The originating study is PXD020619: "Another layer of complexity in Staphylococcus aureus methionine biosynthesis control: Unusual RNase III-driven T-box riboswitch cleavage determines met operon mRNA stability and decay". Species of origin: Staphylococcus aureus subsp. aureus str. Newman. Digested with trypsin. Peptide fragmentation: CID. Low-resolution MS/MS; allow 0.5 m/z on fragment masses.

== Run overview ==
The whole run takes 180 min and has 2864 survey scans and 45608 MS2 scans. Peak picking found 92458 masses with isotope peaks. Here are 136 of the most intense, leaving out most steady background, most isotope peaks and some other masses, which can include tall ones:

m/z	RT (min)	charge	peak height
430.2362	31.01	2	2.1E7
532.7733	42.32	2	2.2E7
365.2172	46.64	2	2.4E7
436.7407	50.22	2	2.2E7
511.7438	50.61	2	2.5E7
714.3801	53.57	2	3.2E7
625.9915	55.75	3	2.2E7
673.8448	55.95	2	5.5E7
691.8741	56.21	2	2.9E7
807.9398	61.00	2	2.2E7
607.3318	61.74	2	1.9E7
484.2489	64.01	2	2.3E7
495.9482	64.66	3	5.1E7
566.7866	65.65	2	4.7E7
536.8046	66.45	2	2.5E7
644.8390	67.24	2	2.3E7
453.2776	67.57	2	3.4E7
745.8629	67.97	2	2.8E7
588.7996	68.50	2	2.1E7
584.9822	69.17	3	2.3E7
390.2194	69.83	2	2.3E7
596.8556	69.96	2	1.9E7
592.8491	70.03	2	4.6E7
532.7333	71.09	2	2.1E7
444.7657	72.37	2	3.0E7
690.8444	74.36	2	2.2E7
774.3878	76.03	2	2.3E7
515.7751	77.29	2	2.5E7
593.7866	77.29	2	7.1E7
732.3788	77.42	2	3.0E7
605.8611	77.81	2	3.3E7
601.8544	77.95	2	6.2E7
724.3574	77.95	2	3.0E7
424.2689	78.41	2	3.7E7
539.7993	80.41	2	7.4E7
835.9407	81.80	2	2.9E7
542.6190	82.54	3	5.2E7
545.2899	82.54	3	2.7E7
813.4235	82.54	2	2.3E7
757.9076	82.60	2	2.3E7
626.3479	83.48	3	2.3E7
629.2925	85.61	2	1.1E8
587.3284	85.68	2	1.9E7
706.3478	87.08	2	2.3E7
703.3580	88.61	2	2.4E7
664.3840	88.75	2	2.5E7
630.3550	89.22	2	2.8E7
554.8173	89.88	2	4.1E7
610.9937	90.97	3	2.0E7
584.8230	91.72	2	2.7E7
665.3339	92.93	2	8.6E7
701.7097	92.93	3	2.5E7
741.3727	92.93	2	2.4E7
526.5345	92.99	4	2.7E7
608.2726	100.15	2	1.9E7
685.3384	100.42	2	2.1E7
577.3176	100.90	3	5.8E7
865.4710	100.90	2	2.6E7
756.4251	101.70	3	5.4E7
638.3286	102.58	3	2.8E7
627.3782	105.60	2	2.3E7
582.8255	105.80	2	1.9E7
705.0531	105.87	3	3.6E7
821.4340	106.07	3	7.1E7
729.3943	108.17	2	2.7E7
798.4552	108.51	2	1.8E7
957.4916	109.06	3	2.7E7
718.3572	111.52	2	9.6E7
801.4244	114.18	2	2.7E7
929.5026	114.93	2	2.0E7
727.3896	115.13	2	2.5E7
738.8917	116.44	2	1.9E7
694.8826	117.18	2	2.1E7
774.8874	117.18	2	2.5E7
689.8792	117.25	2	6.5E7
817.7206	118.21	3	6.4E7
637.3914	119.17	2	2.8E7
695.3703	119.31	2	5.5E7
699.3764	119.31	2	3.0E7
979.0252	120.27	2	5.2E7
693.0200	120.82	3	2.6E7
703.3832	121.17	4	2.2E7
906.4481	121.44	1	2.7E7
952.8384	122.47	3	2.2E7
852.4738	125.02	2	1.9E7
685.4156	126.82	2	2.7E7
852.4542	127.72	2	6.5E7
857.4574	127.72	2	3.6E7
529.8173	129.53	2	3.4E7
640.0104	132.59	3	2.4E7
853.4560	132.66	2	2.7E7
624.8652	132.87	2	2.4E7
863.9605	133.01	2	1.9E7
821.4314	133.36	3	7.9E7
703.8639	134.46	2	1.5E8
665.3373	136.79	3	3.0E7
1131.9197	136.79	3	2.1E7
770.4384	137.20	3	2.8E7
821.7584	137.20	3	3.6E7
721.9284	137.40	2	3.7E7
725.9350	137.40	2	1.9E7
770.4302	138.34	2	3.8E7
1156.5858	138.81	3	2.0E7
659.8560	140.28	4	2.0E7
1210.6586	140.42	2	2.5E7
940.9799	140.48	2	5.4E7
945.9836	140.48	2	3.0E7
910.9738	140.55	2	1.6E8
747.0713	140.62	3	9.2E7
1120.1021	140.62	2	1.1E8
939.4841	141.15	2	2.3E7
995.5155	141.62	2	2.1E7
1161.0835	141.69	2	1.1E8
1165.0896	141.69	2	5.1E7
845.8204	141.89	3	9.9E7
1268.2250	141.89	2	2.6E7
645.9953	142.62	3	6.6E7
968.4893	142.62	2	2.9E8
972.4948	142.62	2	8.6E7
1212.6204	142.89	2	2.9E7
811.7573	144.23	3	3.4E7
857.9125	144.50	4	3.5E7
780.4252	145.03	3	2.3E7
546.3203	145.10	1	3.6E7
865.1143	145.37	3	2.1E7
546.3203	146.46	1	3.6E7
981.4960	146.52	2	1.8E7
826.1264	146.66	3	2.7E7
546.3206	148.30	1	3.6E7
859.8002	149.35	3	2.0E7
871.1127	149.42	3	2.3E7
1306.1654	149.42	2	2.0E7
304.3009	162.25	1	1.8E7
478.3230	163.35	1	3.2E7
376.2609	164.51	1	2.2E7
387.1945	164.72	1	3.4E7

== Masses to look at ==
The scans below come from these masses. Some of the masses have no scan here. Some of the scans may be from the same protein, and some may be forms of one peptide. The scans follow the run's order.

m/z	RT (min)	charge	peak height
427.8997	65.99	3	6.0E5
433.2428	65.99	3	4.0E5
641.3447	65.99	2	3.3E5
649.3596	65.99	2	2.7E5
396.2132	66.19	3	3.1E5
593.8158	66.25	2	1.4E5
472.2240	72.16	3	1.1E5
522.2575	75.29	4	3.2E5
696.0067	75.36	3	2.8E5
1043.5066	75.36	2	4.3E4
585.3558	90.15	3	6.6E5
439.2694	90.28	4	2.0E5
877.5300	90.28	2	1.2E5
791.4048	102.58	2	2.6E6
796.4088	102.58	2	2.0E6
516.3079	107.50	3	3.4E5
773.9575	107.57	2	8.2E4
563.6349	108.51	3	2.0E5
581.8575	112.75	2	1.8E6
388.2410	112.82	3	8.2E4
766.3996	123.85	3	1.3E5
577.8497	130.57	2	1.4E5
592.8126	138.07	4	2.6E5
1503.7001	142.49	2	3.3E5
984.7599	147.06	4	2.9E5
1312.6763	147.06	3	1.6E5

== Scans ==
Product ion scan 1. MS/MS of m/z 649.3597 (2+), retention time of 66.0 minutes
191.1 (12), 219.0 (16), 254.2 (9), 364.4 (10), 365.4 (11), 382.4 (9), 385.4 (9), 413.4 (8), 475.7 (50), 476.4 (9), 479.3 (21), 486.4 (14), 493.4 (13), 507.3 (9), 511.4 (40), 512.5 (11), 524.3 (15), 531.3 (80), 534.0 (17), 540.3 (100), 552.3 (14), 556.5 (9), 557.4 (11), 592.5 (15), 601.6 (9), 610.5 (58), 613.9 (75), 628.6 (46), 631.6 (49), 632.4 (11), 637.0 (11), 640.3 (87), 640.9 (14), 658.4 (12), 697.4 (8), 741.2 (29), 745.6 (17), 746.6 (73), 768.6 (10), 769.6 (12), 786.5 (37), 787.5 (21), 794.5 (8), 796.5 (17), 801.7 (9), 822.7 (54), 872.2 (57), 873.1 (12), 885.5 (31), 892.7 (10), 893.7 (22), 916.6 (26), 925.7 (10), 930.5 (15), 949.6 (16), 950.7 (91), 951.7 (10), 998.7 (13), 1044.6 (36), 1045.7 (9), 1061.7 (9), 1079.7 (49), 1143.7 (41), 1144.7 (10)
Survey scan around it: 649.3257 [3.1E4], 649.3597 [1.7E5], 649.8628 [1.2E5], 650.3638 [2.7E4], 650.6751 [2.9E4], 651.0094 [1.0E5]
Candidate sequences: {"AFEGFK[Label:13C(6)15N(2)]VEQVK[Label:13C(6)15N(2)]": 0.99}
Protein: 2,3-bisphosphoglycerate-independent phosphoglycerate mutase (gpmI, P64269)
Matched peaks:
540.3: y9²⁺
950.7: y8
640.3: precursor-H2O²⁺
613.9: y10²⁺
746.6: y6
610.5: y5
475.7: y8²⁺
1079.7: y9
1143.7: b10
511.4: y4
1044.6: b9
916.6: b8
893.7: y7
524.3: a5
592.5: y5-H2O
552.3: b5
512.5: y4 isotope
951.7: y8 isotope
1144.7: b10 isotope
364.4: y3-H2O
254.2: y2
1061.7: y9-H2O
382.4: y3
1045.7: b9 isotope

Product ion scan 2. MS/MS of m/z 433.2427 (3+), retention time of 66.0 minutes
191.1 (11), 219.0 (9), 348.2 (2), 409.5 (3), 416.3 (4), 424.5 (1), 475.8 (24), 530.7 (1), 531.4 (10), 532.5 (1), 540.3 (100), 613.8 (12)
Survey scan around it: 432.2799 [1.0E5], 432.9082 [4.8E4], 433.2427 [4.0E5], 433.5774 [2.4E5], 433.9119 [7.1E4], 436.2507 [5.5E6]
The same neutral mass as scan 1, at another charge and at about the same time. Shared peaks include that scan's y8²⁺, y9²⁺ and y10²⁺.
Candidate sequences: {"AFEGFK[Label:13C(6)15N(2)]VEQVK[Label:13C(6)15N(2)]": 0.85, "anything else": 0.15}
Protein: 2,3-bisphosphoglycerate-independent phosphoglycerate mutase (gpmI, P64269)
Matched peaks:
540.3: y9²⁺
475.8: y8²⁺
613.8: y10²⁺
191.1: a2
531.4: y9-H2O²⁺
219.0: b2
409.5: y10³⁺
348.2: b3

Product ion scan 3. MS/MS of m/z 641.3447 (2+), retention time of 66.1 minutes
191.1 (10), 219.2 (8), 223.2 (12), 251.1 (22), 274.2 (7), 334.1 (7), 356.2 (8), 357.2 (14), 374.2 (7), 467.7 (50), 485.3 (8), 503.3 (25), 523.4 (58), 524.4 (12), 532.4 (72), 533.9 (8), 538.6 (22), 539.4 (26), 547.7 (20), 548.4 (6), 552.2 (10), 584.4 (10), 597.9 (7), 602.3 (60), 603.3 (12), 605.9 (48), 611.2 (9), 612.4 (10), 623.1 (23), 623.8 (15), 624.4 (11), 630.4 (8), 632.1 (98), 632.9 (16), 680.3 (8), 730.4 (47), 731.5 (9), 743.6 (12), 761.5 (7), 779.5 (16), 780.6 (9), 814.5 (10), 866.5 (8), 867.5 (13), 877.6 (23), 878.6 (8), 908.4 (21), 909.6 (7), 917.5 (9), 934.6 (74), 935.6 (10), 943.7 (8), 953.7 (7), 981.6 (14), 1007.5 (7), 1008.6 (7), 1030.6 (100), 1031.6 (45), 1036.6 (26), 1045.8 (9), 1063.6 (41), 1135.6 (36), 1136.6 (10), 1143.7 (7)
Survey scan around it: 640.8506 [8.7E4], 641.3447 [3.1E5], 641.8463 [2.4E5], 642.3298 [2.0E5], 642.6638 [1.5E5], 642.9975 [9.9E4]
Compared with scan 1, this peptide measures about 16.03 Da lighter. Recurring here: that scan's b5. Moved by the same mass, divided by the ion's charge: that scan's y6 to 730.4, y7 to 877.6, y8 to 934.6, y8²⁺ to 467.7, y9 to 1063.6.
Candidate sequences: {"AFEGFKVEQVK": 0.99}
Protein: 2,3-bisphosphoglycerate-independent phosphoglycerate mutase (gpmI, P64269)
Matched peaks:
632.1: precursor-H2O²⁺
934.6: y8
532.4: y9²⁺
602.3: y5
467.7: y8²⁺
605.9: y10²⁺
730.4: y6
1063.6: y9
1135.6: b10
1036.6: b9
503.3: y4
877.6: y7
908.4: b8
779.5: b7
357.2: y3-NH3
603.3: y5 isotope
1136.6: b10 isotope
935.6: y8 isotope
584.4: y5-H2O
191.1: a2
552.2: b5
731.5: y6 isotope
780.6: b7 isotope
680.3: b6
219.2: b2
485.3: y4-H2O
878.6: y7 isotope
356.2: y3-H2O
374.2: y3
1008.6: a9
761.5: b7-H2O

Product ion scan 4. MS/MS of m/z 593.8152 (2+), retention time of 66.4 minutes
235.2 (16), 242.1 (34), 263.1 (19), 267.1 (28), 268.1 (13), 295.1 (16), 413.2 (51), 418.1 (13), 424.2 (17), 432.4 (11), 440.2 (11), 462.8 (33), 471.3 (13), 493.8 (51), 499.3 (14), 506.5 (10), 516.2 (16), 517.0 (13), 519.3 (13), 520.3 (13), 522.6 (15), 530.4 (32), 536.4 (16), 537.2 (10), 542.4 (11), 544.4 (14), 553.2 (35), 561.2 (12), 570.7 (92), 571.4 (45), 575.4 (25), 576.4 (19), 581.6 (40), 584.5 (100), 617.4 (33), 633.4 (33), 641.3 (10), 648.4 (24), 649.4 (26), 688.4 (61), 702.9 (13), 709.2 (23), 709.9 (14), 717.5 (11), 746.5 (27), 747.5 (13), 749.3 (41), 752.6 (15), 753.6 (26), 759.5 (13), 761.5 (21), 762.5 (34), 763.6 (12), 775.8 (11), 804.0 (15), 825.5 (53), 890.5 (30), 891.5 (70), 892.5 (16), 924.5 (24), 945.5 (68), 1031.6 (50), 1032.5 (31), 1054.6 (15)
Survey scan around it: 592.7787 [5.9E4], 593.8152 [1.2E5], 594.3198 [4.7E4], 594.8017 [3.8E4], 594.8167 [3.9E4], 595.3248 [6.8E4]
Candidate sequences: {"VYVHAFLDGR[Label:13C(6)15N(4)]": 0.99}
Protein: 2,3-bisphosphoglycerate-independent phosphoglycerate mutase (gpmI, P64269)
Matched peaks:
945.5: b8
688.4: y6
825.5: y7
413.2: y7²⁺
242.1: y2
462.8: y8²⁺
617.4: y5
924.5: y8
263.1: b2
235.2: a2
544.4: y9²⁺
499.3: b4
471.3: a4
717.5: b6

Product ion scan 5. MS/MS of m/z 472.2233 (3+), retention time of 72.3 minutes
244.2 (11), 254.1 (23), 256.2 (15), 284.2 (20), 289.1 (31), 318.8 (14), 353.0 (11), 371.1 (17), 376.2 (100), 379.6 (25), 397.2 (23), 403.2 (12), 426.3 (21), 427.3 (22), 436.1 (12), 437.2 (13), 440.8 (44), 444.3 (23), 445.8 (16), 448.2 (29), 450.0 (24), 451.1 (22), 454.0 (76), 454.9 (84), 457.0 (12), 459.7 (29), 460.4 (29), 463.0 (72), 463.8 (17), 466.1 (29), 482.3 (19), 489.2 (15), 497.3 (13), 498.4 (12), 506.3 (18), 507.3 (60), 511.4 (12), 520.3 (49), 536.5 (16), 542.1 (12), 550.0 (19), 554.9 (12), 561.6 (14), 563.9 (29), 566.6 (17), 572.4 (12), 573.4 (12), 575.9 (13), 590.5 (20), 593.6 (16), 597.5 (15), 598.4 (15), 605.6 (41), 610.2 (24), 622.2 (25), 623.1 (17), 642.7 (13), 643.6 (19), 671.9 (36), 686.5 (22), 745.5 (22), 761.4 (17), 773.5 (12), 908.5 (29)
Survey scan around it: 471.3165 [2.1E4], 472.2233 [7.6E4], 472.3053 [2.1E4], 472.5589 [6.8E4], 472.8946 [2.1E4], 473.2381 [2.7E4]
Candidate sequences: {"YPHVTYFMSGGR": 0.98}
Protein: 2,3-bisphosphoglycerate-independent phosphoglycerate mutase (gpmI, P64269)
Matched peaks:
376.2: y4
454.9: b7²⁺
507.3: y5
520.3: b8²⁺
289.1: y3
908.5: b7
459.7: y8²⁺
563.9: b9²⁺
761.4: b6
489.2: y5-H2O
497.3: b4

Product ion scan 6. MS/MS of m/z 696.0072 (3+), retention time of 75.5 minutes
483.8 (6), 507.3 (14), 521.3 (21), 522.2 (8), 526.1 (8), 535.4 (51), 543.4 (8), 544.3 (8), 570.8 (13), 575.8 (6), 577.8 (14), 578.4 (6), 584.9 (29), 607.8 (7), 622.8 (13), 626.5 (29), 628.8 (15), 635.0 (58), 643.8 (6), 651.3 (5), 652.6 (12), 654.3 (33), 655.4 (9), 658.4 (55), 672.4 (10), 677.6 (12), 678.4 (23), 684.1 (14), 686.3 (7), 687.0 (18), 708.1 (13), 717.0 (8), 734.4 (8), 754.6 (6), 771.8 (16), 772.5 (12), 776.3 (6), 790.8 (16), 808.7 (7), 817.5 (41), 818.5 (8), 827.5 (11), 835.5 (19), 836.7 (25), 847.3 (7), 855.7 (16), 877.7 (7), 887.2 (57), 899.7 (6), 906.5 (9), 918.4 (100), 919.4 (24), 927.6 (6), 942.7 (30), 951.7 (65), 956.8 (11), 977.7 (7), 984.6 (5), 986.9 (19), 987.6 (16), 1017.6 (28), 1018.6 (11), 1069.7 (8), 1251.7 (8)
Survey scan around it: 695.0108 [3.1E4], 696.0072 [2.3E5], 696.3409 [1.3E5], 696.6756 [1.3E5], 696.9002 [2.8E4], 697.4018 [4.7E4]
Against scan 5, the neutral mass is about 671.35 Da heavier. The peaks in common include scan 5's y5. Moved by the same mass, divided by the ion's charge: that scan's b7²⁺ to 790.8 (b13²⁺ here), b9²⁺ to 899.7 (b15²⁺ here).
Candidate sequences: {"IAETEKYPHVTYFMSGGR": 0.99}
Protein: 2,3-bisphosphoglycerate-independent phosphoglycerate mutase (gpmI, P64269)
Matched peaks:
918.4: y8
951.7: y16²⁺
635.0: y16³⁺
887.2: y15²⁺
658.4: y17³⁺
535.4: b9²⁺
817.5: y7
654.3: y6
584.9: b10²⁺
626.5: y11²⁺ or b11-H2O²⁺
1017.6: y9
836.7: y14²⁺
919.4: y8 isotope
986.9: y17²⁺
835.5: b7
771.8: y13²⁺
790.8: b13²⁺
577.8: y10²⁺
507.3: y5
708.1: y12²⁺ or b12-H2O²⁺
956.8: b17²⁺
1018.6: y9 isotope
672.4: b6
1251.7: y11
717.0: b12²⁺
1069.7: b9
899.7: b15²⁺

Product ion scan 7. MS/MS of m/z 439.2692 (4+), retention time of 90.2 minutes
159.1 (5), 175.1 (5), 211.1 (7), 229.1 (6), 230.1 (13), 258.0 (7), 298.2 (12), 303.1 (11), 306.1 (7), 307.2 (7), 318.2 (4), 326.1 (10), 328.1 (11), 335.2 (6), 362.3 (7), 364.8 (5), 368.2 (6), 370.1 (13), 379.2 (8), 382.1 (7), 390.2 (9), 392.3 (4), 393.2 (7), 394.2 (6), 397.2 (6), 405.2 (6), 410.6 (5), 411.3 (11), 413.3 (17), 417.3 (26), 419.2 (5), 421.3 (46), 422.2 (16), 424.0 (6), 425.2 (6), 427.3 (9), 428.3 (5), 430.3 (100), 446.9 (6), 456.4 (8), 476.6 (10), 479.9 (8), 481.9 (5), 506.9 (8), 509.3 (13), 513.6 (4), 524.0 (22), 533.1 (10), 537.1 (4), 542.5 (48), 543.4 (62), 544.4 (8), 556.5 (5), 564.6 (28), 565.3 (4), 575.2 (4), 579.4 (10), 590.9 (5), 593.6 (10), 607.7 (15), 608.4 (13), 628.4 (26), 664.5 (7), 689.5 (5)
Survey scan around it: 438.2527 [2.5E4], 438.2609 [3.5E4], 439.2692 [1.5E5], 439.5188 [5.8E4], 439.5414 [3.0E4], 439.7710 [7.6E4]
Candidate sequences: {"AK[Label:13C(6)15N(2)]K[Label:13C(6)15N(2)]PTALIILDGFANR[Label:13C(6)15N(4)]": 0.90}
Protein: 2,3-bisphosphoglycerate-independent phosphoglycerate mutase (gpmI, P64269)
Matched peaks:
542.5: b5
413.3: a4 or b12³⁺
370.1: y3
411.3: b8-H2O²⁺

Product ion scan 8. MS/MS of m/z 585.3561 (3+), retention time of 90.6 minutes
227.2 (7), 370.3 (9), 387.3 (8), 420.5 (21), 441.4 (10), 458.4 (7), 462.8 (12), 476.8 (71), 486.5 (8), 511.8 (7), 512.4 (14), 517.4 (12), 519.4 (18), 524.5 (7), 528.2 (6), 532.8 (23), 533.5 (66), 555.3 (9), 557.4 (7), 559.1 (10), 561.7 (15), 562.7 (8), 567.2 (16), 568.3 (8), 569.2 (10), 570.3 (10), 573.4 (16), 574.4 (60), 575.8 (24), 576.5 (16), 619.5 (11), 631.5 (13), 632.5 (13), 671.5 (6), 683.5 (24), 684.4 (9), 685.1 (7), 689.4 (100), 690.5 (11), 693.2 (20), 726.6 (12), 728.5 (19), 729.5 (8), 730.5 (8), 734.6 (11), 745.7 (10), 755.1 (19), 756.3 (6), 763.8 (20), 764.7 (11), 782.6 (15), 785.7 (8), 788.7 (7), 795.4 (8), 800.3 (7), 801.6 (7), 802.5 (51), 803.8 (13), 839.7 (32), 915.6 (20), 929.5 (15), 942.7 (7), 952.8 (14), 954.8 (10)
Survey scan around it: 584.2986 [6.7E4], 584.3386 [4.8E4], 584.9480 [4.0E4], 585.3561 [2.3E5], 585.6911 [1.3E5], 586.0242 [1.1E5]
Candidate sequences: {"AK[Label:13C(6)15N(2)]K[Label:13C(6)15N(2)]PTALIILDGFANR[Label:13C(6)15N(4)]": 0.99}
Protein: 2,3-bisphosphoglycerate-independent phosphoglycerate mutase (gpmI, P64269)
Matched peaks:
689.4: y6
476.8: b9²⁺
533.5: b10²⁺
574.4: y5
802.5: y7
839.7: b8
420.5: b8²⁺
693.2: b13²⁺
915.6: y8
728.5: b14²⁺
952.8: b9
726.6: b7
517.4: y4
690.5: y6 isotope
619.5: b12²⁺
441.4: b4
370.3: y3
785.7: b15²⁺
458.4: y8²⁺
557.4: y5-NH3

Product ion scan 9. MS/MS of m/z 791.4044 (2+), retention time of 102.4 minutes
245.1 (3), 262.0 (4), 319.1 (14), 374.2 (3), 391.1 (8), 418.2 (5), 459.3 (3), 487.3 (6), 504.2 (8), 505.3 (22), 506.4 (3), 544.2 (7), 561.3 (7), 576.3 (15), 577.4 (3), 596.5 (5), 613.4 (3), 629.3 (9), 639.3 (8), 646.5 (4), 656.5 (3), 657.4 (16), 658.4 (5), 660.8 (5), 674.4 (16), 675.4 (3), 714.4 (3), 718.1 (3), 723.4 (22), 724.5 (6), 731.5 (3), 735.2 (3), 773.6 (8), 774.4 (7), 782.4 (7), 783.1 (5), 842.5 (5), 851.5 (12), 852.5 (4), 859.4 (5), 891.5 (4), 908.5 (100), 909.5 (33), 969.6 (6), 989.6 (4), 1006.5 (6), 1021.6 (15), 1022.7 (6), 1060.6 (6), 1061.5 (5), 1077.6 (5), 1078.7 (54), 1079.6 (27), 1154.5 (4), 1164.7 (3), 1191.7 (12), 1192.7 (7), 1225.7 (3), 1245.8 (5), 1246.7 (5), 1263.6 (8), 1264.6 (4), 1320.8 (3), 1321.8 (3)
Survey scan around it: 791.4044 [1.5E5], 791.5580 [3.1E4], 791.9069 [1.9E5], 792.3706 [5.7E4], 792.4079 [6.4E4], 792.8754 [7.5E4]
Candidate sequences: {"FNELGIGQFASVSGR": 0.99}
Protein: 2,3-bisphosphoglycerate-independent phosphoglycerate mutase (gpmI, P64269)
Matched peaks:
908.5: y9
1078.7: y11
909.5: y9 isotope
1079.6: y11 isotope
723.4: y7
505.3: y5
657.4: b6-NH3
674.4: b6
1021.6: y10
576.3: y6
319.1: y3
851.5: y8
1191.7: y12
1263.6: b12
391.1: b3
504.2: b4
782.4: precursor-H2O²⁺
544.2: b5-NH3
561.3: b5
1192.7: y12 isotope
724.5: y7 isotope
1022.7: y10 isotope
1006.5: b9
1077.6: b10
418.2: y4
859.4: b8
658.4: b6-NH3 isotope
1245.8: b12-H2O
596.5: y12²⁺
660.8: y13²⁺
842.5: b8-NH3
262.0: b2
989.6: b9-NH3
852.5: y8 isotope
891.5: y9-NH3
1264.6: b12 isotope
1320.8: y13
675.4: b6 isotope
1164.7: b11
506.4: y5 isotope
245.1: b2-NH3
656.5: b6-H2O
714.4: b7-NH3
577.4: y6 isotope
1321.8: y13 isotope
374.2: b3-NH3
731.5: b7

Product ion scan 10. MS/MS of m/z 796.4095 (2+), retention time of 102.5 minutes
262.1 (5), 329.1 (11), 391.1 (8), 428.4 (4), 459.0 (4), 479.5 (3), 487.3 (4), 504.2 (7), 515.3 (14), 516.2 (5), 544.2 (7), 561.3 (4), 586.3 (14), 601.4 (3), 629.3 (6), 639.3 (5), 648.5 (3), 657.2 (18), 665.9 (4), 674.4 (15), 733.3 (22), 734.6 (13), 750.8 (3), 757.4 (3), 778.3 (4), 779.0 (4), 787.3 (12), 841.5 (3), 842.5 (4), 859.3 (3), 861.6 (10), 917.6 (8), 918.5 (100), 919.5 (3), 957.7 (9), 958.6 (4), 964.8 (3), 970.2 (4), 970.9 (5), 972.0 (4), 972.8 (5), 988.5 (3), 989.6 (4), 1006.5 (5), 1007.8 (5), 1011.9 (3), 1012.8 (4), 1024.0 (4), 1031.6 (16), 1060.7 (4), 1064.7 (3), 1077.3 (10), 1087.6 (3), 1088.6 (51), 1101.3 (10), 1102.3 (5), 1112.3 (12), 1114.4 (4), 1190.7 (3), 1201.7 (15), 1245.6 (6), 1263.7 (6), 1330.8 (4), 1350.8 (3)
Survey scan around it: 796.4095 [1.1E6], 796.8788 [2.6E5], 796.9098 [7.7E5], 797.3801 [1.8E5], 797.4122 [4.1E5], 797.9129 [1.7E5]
Against scan 9, the neutral mass is about 10.01 Da heavier. The peaks in common include that scan's b2, b3, b4, b5, b6, b8, b9 and b12. Shifted by that mass: that scan's y3 to 329.1, y4 to 428.4, y5 to 515.3, y6 to 586.3, y7 to 733.3.
Candidate sequences: {"FNELGIGQFASVSGR[Label:13C(6)15N(4)]": 0.99}
Protein: 2,3-bisphosphoglycerate-independent phosphoglycerate mutase (gpmI, P64269)
Matched peaks:
918.5: y9
1088.6: y11
733.3: y7
1031.6: y10
674.4: b6
1201.7: y12
515.3: y5
586.3: y6
787.3: precursor-H2O²⁺
329.1: y3
861.6: y8
391.1: b3
544.2: b5-NH3
504.2: b4
1245.6: b12-H2O
1263.7: b12
516.2: y5 isotope
262.1: b2
1006.5: b9
561.3: b5
665.9: y13²⁺
989.6: b9-NH3
487.3: b4-NH3
1330.8: y13
428.4: y4
859.3: b8
601.4: y12²⁺
988.5: b9-H2O
919.5: y9 isotope
841.5: b8-H2O
1350.8: b13

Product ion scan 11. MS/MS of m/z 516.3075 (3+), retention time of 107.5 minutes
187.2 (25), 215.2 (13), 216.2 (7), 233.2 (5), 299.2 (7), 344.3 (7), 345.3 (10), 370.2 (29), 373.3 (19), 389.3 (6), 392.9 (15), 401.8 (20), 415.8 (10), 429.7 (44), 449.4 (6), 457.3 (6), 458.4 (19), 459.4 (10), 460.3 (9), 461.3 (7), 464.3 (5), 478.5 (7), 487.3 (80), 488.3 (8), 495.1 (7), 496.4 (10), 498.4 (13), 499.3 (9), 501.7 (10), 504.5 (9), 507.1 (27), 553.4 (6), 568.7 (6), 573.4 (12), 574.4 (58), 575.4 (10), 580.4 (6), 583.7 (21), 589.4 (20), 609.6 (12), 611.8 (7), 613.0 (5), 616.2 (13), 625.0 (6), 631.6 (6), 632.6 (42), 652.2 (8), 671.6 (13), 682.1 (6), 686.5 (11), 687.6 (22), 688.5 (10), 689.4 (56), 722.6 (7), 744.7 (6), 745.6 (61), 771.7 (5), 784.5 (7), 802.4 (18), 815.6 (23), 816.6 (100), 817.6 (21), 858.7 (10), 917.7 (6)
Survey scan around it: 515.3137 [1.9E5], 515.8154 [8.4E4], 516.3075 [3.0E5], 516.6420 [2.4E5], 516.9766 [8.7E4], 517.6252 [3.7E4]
Against scan 8, the neutral mass is about 207.15 Da lighter. Recurring here: scan 8's y3, y5, y6, y7 and y8²⁺. Moved by the same mass, divided by the ion's charge: that scan's b8 to 632.6 (b6 here), b9 to 745.6 (b7 here), b9²⁺ to 373.3 (b7²⁺ here), b10²⁺ to 429.7 (b8²⁺ here), b13²⁺ to 589.4 (b11²⁺ here).
Candidate sequences: {"K[Label:13C(6)15N(2)]PTALIILDGFANR[Label:13C(6)15N(4)]": 0.99}
Protein: 2,3-bisphosphoglycerate-independent phosphoglycerate mutase (gpmI, P64269)
Matched peaks:
487.3: b9²⁺
745.6: b7
574.4: y5
689.4: y6
429.7: b8²⁺
632.6: b6
370.2: y3
507.1: b10-H2O²⁺
589.4: b11²⁺
401.8: y7²⁺
373.3: b7²⁺
458.4: y8²⁺
802.4: y7
392.9: y7-H2O²⁺
616.2: b12-H2O²⁺
345.3: y6²⁺
858.7: b8
575.4: y5 isotope
299.2: y2
784.5: y7-H2O
478.5: b9-H2O²⁺
449.4: y8-H2O²⁺
682.1: b13²⁺
580.4: b11-H2O²⁺
625.0: b12²⁺
389.3: b4-NH3

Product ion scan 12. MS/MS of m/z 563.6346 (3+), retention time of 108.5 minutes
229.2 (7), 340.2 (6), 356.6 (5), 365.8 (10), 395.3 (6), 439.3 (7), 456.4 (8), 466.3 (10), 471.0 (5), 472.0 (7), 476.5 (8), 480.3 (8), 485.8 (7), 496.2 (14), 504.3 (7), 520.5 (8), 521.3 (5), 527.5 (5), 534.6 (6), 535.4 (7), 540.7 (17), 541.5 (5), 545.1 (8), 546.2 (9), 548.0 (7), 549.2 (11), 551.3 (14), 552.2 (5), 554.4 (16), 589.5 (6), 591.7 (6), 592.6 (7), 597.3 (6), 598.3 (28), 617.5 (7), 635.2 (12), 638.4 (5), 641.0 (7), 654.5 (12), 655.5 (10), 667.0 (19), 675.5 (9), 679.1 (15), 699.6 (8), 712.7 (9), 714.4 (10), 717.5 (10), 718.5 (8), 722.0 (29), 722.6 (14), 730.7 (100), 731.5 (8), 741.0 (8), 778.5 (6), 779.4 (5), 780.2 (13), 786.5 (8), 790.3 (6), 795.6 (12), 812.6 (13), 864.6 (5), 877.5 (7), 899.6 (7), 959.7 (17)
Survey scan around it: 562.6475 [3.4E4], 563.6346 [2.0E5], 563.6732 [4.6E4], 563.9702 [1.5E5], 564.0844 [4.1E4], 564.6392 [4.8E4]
Candidate sequences: {"VEQVKDLFYATFTK": 0.99}
Protein: 2,3-bisphosphoglycerate-independent phosphoglycerate mutase (gpmI, P64269)
Matched peaks:
730.7: y6 or y12²⁺
667.0: y11²⁺
959.7: b8
496.2: y4 or y8²⁺
812.6: b7
795.6: y13²⁺
365.8: y6²⁺
699.6: b6
456.4: b4
877.5: y7
229.2: b2
617.5: y10²⁺
340.2: b3-NH3
395.3: y3

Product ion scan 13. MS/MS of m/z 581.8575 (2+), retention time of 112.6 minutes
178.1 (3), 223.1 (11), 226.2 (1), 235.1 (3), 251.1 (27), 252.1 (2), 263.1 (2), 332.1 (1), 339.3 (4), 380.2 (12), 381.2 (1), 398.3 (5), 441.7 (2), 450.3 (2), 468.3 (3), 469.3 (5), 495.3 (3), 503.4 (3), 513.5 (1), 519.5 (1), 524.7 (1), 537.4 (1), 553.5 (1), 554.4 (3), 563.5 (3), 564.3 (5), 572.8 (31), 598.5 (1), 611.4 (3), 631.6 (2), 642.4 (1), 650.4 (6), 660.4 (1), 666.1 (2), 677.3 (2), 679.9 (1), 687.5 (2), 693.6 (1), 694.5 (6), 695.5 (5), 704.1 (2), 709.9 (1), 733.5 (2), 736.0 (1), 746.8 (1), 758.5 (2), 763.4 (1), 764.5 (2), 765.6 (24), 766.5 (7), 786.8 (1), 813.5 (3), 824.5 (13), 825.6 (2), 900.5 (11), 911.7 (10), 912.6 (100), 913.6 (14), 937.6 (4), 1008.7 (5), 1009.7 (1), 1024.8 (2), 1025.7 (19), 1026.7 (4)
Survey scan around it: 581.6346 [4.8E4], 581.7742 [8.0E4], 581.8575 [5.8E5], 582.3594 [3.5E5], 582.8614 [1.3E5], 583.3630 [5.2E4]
Candidate sequences: {"HLFALLELAK[Label:13C(6)15N(2)]": 0.99}
Protein: 2,3-bisphosphoglycerate-independent phosphoglycerate mutase (gpmI, P64269)
Matched peaks:
912.6: y8
572.8: precursor-H2O²⁺
251.1: b2
765.6: y7
1025.7: y9
913.6: y8 isotope
824.5: b7
380.2: b3-H2O
223.1: a2
766.5: y7 isotope
694.5: y6
398.3: b3
695.5: b6
469.3: b4
937.6: b8
339.3: y3
1026.7: y9 isotope
563.5: y5-H2O
468.3: y4
554.4: a5
825.6: b7 isotope
381.2: b3-H2O isotope

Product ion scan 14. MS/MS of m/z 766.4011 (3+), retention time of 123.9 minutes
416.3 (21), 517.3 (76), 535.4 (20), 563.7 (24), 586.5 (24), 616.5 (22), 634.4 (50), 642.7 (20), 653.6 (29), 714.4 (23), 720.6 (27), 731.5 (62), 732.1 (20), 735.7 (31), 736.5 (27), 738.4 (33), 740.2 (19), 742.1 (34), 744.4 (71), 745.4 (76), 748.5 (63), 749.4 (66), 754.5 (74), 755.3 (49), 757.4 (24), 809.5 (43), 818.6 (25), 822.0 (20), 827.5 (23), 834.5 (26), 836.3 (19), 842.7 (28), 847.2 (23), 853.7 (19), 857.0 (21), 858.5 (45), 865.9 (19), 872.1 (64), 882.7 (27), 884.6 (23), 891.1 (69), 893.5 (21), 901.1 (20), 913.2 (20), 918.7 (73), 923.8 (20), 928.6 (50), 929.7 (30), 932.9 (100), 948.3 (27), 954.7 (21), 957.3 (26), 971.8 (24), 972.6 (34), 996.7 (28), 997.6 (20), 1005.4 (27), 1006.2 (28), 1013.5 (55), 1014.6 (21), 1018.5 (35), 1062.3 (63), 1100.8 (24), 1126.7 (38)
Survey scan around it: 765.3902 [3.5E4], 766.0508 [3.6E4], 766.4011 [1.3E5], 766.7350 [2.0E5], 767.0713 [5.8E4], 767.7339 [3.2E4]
Candidate sequences: {"[Carbamidomethyl]-VDLNNTIGEIAQNNNLTQLR": 0.65, "anything else": 0.35}
Protein: 2,3-bisphosphoglycerate-independent phosphoglycerate mutase (gpmI, P64269), if the peptide is right
Matched peaks:
517.3: y4
744.4: y6
891.1: b16²⁺
1062.3: b19²⁺
1013.5: b9 or y18²⁺
858.5: y7
1126.7: b10
972.6: y8
735.7: y13²⁺
996.7: b18-H2O²⁺
720.6: b13²⁺
1005.4: b18²⁺
957.3: y17²⁺
563.7: b10²⁺
586.5: y10²⁺
714.4: b6
827.5: b7
416.3: y3

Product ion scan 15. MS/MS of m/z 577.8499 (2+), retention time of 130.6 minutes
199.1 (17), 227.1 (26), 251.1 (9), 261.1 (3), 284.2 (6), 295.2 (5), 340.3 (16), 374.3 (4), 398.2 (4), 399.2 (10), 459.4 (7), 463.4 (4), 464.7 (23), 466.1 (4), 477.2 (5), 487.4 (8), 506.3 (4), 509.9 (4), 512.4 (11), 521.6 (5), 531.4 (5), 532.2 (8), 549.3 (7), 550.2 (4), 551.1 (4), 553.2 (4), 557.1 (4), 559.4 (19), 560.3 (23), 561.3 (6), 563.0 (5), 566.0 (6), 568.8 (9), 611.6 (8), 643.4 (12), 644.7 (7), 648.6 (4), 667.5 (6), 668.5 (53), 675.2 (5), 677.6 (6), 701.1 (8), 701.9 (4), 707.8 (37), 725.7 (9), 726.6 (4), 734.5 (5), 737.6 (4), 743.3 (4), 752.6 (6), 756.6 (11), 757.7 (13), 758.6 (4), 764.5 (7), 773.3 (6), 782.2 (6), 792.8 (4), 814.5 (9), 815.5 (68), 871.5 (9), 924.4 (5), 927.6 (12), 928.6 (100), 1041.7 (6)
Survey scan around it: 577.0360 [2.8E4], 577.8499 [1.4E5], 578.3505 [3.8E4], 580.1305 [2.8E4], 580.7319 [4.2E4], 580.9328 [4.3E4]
Candidate sequences: {"LLLFGVLDEK[Label:13C(6)15N(2)]": 0.99}
Protein: Cytochrome D ubiquinol oxidase, subunit I (cydA, A0A0H3K7Z3)
Matched peaks:
928.6: y8
815.5: y7
668.5: y6
199.1: a2
340.3: b3
643.4: b6
756.6: b7
512.4: y4
399.2: y3
871.5: b8
568.8: precursor-H2O²⁺
487.4: b4
611.6: y5
459.4: a4
284.2: y2
1041.7: y9

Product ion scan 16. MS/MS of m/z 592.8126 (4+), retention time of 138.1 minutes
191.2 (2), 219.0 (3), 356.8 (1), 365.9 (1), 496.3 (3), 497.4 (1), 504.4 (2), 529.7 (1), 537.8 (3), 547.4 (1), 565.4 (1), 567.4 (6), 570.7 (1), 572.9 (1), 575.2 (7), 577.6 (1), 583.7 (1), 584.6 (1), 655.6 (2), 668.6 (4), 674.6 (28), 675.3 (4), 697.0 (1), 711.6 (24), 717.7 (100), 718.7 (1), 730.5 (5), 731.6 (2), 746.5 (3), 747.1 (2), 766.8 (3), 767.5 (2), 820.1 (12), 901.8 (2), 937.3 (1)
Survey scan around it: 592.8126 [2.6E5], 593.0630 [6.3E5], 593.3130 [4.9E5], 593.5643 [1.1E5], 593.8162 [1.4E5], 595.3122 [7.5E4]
Candidate sequences: {"AFEGFKVEQVKDLFYATFTK": 0.90}
Protein: 2,3-bisphosphoglycerate-independent phosphoglycerate mutase (gpmI, P64269)
Matched peaks:
717.7: y18³⁺
674.6: y17³⁺
711.6: y18-H2O³⁺
820.1: b14²⁺
567.4: y5
730.5: y6
496.3: y4
219.0: b2
766.8: y19³⁺
746.5: b13²⁺
191.2: a2
901.8: b15²⁺
655.6: y16³⁺
731.6: y6 isotope
497.4: y4 isotope

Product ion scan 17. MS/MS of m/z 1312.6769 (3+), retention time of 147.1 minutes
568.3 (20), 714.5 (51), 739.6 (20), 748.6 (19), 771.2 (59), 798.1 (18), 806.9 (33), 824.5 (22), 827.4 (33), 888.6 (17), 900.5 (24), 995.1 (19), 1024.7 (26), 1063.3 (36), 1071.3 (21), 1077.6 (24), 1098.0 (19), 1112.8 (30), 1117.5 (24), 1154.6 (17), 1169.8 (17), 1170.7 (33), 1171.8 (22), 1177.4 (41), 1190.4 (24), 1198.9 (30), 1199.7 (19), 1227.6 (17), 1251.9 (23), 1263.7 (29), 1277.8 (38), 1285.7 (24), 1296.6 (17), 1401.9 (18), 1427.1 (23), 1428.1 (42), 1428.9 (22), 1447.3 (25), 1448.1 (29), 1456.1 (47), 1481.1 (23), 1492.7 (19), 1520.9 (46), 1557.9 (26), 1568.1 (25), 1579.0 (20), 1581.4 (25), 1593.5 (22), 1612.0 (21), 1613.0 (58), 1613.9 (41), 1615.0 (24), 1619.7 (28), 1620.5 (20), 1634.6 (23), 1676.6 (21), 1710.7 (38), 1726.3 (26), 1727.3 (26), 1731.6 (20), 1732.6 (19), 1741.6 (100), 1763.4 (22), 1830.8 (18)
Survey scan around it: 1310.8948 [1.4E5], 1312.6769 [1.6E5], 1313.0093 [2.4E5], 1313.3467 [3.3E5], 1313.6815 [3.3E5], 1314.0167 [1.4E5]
Candidate sequences: {"DALLEELNKGDLDLIILNFANPDMVGHSGMLEPTIK": 0.90}
Protein: 2,3-bisphosphoglycerate-independent phosphoglycerate mutase (gpmI, P64269)
Matched peaks:
1456.1: y27²⁺
827.4: b15²⁺
806.9: y15²⁺
1112.8: y10
1198.9: b11
1726.3: y16
1727.3: y16 isotope
1568.1: y29-H2O²⁺
1190.4: y22-H2O²⁺
1251.9: y12-NH3
1427.1: b13
1612.0: y15
1199.7: b11 isotope
1154.6: b21-H2O²⁺ or b32-H2O³⁺
1169.8: y11
888.6: y8

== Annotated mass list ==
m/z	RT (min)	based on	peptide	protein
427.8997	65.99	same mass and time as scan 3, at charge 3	AFEGFKVEQVK	gpmI
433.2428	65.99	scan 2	AFEGFK[Label:13C(6)15N(2)]VEQVK[Label:13C(6)15N(2)]	gpmI
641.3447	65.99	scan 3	AFEGFKVEQVK	gpmI
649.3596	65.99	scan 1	AFEGFK[Label:13C(6)15N(2)]VEQVK[Label:13C(6)15N(2)]	gpmI
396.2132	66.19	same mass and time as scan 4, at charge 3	VYVHAFLDGR[Label:13C(6)15N(4)]	gpmI
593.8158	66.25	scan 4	VYVHAFLDGR[Label:13C(6)15N(4)]	gpmI
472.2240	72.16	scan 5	YPHVTYFMSGGR	gpmI
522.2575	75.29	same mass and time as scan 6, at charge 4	IAETEKYPHVTYFMSGGR	gpmI
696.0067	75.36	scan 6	IAETEKYPHVTYFMSGGR	gpmI
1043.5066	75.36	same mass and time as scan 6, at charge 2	IAETEKYPHVTYFMSGGR	gpmI
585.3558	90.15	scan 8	AK[Label:13C(6)15N(2)]K[Label:13C(6)15N(2)]PTALIILDGFANR[Label:13C(6)15N(4)]	gpmI
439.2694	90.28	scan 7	AK[Label:13C(6)15N(2)]K[Label:13C(6)15N(2)]PTALIILDGFANR[Label:13C(6)15N(4)]	gpmI
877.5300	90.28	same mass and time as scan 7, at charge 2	AK[Label:13C(6)15N(2)]K[Label:13C(6)15N(2)]PTALIILDGFANR[Label:13C(6)15N(4)]	gpmI
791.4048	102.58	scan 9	FNELGIGQFASVSGR	gpmI
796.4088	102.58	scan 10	FNELGIGQFASVSGR[Label:13C(6)15N(4)]	gpmI
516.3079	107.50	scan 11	K[Label:13C(6)15N(2)]PTALIILDGFANR[Label:13C(6)15N(4)]	gpmI
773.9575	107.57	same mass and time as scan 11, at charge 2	K[Label:13C(6)15N(2)]PTALIILDGFANR[Label:13C(6)15N(4)]	gpmI
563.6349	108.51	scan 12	VEQVKDLFYATFTK	gpmI
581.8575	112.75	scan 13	HLFALLELAK[Label:13C(6)15N(2)]	gpmI
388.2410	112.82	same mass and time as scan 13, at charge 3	HLFALLELAK[Label:13C(6)15N(2)]	gpmI
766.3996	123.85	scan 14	[Carbamidomethyl]-VDLNNTIGEIAQNNNLTQLR (uncertain)	gpmI, if the peptide is right
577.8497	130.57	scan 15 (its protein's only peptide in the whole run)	LLLFGVLDEK[Label:13C(6)15N(2)]	cydA (rests on one peptide)
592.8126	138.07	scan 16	AFEGFKVEQVKDLFYATFTK	gpmI
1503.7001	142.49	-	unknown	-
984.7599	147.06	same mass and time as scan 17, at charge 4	DALLEELNKGDLDLIILNFANPDMVGHSGMLEPTIK	gpmI
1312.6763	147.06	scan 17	DALLEELNKGDLDLIILNFANPDMVGHSGMLEPTIK	gpmI

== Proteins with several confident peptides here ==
- Scans 1, 2, 3, 4, 5, 6, 7, 8, 9, 10, 11, 12, 13, 16 and 17: 11 peptides of 2,3-bisphosphoglycerate-independent phosphoglycerate mutase (gpmI, P64269). These scans cover residues 2-17, 128-137, 144-153, 171-185, 272-291, 325-342 and 375-410 of its 505 residues. Scan 14 may belong here too.